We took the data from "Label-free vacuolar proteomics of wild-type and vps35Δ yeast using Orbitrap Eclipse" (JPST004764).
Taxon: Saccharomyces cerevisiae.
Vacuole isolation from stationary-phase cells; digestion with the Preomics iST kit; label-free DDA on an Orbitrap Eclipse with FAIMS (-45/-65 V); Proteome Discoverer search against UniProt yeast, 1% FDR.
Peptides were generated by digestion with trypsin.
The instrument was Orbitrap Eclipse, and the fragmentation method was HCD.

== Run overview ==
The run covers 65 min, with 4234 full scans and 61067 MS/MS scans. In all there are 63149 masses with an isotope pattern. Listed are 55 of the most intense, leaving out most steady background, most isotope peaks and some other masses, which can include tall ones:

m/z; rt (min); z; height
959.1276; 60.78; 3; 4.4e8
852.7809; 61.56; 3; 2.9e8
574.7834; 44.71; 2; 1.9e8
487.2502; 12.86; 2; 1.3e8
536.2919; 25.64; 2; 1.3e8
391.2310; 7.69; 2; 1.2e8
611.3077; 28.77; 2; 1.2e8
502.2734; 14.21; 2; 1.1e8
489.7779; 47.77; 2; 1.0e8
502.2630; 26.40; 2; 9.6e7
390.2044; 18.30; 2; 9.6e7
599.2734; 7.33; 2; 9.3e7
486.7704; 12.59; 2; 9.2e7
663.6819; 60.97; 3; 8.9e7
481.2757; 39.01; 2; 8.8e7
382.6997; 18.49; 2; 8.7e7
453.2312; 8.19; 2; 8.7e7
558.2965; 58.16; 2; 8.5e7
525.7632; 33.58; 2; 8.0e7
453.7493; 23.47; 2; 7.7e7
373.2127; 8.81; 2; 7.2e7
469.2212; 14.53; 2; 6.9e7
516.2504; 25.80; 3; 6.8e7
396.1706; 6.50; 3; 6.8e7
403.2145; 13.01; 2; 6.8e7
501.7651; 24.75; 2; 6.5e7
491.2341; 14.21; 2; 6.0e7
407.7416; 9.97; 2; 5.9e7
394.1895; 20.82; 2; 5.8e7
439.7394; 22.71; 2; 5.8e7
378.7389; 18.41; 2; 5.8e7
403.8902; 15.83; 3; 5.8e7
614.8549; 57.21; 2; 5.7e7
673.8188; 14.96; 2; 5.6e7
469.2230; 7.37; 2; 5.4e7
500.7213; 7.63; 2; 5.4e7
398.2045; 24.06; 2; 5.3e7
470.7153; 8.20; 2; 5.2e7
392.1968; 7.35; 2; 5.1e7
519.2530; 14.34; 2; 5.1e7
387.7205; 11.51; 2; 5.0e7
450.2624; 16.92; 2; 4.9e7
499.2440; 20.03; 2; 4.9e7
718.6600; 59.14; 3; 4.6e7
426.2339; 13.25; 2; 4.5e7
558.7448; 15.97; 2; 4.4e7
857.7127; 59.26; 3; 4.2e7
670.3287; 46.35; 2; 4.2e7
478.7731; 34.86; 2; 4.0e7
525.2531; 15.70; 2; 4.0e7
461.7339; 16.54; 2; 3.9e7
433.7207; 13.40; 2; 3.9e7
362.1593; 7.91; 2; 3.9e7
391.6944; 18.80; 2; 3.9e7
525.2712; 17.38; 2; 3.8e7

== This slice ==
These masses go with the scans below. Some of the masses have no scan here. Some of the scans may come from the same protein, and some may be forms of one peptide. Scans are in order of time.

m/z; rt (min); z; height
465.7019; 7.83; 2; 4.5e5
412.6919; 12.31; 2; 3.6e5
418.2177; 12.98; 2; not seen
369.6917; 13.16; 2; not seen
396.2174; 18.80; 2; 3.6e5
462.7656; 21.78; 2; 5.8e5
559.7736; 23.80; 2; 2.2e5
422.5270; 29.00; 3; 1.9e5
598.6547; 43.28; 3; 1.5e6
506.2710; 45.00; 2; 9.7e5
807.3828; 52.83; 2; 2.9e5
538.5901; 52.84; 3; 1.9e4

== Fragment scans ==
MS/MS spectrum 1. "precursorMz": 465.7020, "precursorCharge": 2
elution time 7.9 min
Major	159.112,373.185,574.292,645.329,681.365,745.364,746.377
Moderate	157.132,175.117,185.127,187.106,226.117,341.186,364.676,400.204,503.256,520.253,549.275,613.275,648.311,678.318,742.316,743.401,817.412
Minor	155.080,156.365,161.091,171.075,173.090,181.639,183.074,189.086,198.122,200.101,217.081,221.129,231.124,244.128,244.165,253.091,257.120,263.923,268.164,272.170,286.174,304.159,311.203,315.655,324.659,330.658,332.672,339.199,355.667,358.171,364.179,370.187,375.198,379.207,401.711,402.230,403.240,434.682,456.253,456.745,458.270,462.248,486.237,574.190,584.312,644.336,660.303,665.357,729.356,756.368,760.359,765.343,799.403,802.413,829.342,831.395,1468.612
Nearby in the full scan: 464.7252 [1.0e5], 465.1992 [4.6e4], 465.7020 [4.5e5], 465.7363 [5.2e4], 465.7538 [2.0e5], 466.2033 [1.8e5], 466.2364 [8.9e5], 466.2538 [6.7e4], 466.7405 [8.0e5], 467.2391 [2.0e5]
Top hit: TSESM(+15.99)GFR
Chance of being right: 90%
Protein: Methylenetetrahydrofolate dehydrogenase [NAD(+)] (MTD1, Q02046)
Assignments: a2 = 161.09, b2-18 = 171.08, y1 = 175.12, b2 = 189.09, y3 = 379.21, y5-64 = 549.28, y5 = 613.28, y6-64 = 678.32, y6 = 742.32, y7-64 = 765.34, y7 = 829.34

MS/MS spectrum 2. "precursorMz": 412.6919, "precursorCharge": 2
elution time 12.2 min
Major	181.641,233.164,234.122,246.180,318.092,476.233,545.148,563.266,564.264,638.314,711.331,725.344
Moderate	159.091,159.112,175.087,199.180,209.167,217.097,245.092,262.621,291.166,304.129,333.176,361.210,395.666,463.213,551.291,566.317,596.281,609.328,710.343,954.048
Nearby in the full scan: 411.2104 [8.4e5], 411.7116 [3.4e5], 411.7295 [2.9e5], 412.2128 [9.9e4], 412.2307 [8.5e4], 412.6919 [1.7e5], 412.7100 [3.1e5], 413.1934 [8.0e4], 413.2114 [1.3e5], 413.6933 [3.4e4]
Top hit: NFSDDVK
Chance of being right: 99%
Protein: Methylenetetrahydrofolate dehydrogenase [NAD(+)] (MTD1, Q02046)
Assignments: a2 = 234.12, b2-17 = 245.09, y2 = 246.18, int SDD = 318.09, y3 = 361.21, y4 = 476.23, y5 = 563.27, y6 = 710.34

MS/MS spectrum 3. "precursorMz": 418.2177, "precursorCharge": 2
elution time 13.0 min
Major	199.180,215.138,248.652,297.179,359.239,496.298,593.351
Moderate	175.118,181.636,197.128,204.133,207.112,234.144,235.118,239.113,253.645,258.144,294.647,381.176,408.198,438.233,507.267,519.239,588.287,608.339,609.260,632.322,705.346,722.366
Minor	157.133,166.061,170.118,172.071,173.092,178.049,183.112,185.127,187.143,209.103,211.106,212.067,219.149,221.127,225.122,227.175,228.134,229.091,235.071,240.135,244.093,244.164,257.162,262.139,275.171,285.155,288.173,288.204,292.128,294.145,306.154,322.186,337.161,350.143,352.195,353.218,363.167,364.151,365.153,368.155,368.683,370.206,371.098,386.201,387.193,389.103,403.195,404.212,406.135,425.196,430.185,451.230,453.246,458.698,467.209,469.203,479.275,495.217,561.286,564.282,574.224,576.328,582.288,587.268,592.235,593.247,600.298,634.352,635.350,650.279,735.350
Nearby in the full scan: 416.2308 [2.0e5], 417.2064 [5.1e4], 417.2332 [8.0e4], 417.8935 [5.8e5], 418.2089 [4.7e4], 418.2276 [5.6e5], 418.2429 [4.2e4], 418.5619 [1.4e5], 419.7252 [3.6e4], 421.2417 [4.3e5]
Top hit: no peptide assigned

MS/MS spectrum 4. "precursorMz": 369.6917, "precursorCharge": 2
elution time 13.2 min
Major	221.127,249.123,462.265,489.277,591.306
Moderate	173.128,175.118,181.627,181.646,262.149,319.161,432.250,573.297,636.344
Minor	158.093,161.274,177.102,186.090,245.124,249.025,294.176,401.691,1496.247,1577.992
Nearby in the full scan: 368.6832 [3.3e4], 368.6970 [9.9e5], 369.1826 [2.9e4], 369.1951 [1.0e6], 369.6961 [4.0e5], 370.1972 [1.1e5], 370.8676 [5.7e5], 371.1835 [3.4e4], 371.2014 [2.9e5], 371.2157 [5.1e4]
Top hit: unassigned

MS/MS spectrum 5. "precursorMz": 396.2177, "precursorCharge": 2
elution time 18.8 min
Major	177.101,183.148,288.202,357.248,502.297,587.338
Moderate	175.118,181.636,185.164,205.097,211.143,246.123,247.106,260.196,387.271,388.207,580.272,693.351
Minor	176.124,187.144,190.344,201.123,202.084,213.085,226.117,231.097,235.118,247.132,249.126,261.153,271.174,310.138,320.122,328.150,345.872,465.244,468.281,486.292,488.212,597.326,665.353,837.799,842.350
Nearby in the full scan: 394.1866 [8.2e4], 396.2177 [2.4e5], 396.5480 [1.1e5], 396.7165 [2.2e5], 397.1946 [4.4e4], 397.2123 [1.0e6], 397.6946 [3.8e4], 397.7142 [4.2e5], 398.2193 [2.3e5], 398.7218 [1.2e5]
Top hit: GFTEPIK
Chance of being right: 95%
Protein: Protein kinase MCK1 (MCK1, P21965)
Assignments: a2 = 177.10, b2 = 205.10, y2 = 260.20, int TEP-18 = 310.14, int TEP = 328.15, y3 = 357.25, y4-18 = 468.28, y4 = 486.29, y5 = 587.34

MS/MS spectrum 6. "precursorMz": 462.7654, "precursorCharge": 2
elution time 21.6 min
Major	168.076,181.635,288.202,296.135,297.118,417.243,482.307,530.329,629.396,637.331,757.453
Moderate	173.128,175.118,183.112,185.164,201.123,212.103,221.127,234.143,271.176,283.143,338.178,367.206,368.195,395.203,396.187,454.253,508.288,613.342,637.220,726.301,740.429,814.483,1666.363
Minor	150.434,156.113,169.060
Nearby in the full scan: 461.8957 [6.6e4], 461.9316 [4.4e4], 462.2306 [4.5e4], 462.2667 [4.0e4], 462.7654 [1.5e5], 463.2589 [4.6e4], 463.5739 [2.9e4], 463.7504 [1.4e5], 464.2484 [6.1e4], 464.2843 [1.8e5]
Top hit: HEKIELR
Chance of being right: 20%
Lower-ranked matches: HEIKELR [5%]
The order of two neighbouring residues is in doubt.
Assignments, assuming the first: y1 = 175.12, y2-17 = 271.18, y2 = 288.20, a3 = 367.21, b3 = 395.20, y3 = 417.24, p-17(2+) = 454.25, b4 = 508.29, y4 = 530.33, b5 = 637.33

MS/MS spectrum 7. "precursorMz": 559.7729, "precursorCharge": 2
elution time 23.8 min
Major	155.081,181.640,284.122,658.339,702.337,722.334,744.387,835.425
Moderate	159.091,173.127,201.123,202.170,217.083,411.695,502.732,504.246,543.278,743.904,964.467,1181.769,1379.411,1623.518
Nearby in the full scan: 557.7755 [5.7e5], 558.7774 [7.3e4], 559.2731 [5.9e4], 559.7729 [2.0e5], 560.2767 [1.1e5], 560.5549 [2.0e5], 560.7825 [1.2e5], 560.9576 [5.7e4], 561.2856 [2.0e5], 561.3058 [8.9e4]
Top hit: GPELGELM(+15.99)EK
Chance of being right: 75%
Protein: Glycine--tRNA ligase 1, mitochondrial (GRS1, P38088), if the peptide is right
Assignments: b2 = 155.08, b3 = 284.12, y6-64 = 658.34, y6 = 722.33, y7 = 835.43, y8 = 964.47

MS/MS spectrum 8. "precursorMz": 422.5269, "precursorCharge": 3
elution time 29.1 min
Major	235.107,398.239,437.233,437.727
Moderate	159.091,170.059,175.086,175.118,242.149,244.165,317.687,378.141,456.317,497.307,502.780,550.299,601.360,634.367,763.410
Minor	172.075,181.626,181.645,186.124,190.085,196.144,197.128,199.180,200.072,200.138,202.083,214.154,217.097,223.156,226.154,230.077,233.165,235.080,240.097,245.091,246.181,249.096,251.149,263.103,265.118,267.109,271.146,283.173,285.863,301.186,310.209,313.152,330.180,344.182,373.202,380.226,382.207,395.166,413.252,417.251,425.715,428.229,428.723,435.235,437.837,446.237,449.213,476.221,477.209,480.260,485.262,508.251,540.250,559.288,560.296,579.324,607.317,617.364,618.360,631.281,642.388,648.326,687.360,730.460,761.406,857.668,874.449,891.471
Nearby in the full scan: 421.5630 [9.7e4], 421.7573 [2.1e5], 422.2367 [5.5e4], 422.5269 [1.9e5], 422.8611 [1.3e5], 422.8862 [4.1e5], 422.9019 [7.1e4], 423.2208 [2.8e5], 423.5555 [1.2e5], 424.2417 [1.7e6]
Top hit: WDNYHEFVR
Chance of being right: 90%
Protein: Uncharacterized protein YOR389W (YOR389W, Q08912) (or a close relative)
Assignments: imm W = 159.09, y1 = 175.12, y5(2+) = 344.18, y6(2+) = 425.72, y8(2+) = 540.25, y4 = 550.30, y5 = 687.36

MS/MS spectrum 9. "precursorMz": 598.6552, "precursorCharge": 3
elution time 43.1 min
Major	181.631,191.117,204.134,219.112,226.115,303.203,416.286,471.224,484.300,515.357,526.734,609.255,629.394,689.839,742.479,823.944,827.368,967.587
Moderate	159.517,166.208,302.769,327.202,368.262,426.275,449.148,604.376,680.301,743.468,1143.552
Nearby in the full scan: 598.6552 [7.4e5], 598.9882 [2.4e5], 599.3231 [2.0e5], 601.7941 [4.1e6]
Top hit: FAIDHNEPQLNVIVGK
Chance of being right: 99%
Protein: Endonuclease NBR9 (NBR9, Q08954)
Assignments: a2 = 191.12, y2 = 204.13, b2 = 219.11, y3 = 303.20, int LNV = 327.20, y4 = 416.29, y9(2+) = 484.30, y5 = 515.36, y6 = 629.39, b12(2+) = 689.84, y7 = 742.48, y15(2+) = 823.94, b7 = 827.37, y9 = 967.59

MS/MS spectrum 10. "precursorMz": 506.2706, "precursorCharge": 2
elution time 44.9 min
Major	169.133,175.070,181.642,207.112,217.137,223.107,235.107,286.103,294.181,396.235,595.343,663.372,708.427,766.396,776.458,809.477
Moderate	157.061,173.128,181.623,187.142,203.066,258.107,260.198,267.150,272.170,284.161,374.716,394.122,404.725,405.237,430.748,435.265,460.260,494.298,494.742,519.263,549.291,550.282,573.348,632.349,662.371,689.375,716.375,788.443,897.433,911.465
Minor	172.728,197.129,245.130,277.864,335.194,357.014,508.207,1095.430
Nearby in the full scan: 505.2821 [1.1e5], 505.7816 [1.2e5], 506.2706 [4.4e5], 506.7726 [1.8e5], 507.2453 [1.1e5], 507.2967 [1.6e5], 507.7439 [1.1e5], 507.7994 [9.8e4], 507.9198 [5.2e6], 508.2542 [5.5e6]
Top hit: DSTLTSIFK
Chance of being right: 99%
Protein: Endonuclease NBR9 (NBR9, Q08954)
Assignments: a2 = 175.07, b2 = 203.07, b3-18 = 286.10, y2 = 294.18, y7-18(2+) = 396.24, y7(2+) = 405.24, y4 = 494.30, y5 = 595.34, y6 = 708.43, y7 = 809.48

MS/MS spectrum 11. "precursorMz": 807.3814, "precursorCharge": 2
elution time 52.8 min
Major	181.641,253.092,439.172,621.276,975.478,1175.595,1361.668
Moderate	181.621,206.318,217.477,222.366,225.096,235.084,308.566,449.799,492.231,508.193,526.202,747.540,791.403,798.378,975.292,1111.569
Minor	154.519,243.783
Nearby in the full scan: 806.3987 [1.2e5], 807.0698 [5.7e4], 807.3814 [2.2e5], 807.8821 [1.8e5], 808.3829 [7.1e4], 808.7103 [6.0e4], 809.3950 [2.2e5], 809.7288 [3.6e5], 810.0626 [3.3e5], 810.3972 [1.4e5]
Top hit: DHWSIPSWIDTEK
Chance of being right: 99%
Protein: Probable mannosyltransferase KTR3 (KTR3, P38130)
Assignments: a2 = 225.10, b2-18 = 235.08, b2 = 253.09, b3 = 439.17, y4 = 492.23, b4-18 = 508.19, b4 = 526.20, b5-18 = 621.28, y6 = 791.40, p-18(2+) = 798.38, y8 = 975.48, y10 = 1175.60, y11 = 1361.67

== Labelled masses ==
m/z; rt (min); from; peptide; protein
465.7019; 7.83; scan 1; TSESM(+15.99)GFR; MTD1
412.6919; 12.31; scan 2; NFSDDVK; MTD1
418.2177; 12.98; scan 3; no label; -
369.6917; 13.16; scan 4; no label; -
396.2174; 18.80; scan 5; GFTEPIK; MCK1
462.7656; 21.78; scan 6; HEKIELR (only a guess); -
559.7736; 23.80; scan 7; GPELGELM(+15.99)EK (uncertain); GRS1, if the peptide is right
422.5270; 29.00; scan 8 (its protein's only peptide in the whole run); WDNYHEFVR; YOR389W (or a close relative) (rests on one peptide)
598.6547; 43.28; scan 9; FAIDHNEPQLNVIVGK; NBR9
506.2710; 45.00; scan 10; DSTLTSIFK; NBR9
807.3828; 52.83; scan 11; DHWSIPSWIDTEK; KTR3
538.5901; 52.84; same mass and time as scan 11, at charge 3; DHWSIPSWIDTEK; KTR3

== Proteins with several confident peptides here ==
- Scans 1 and 2: 2 peptides of Methylenetetrahydrofolate dehydrogenase [NAD(+)] (MTD1, Q02046). These scans cover residues 60-67 and 279-285 of its 320 residues.
- Scans 9 and 10: 2 peptides of Endonuclease NBR9 (NBR9, Q08954). These scans cover residues 117-132 and 222-230 of its 240 residues.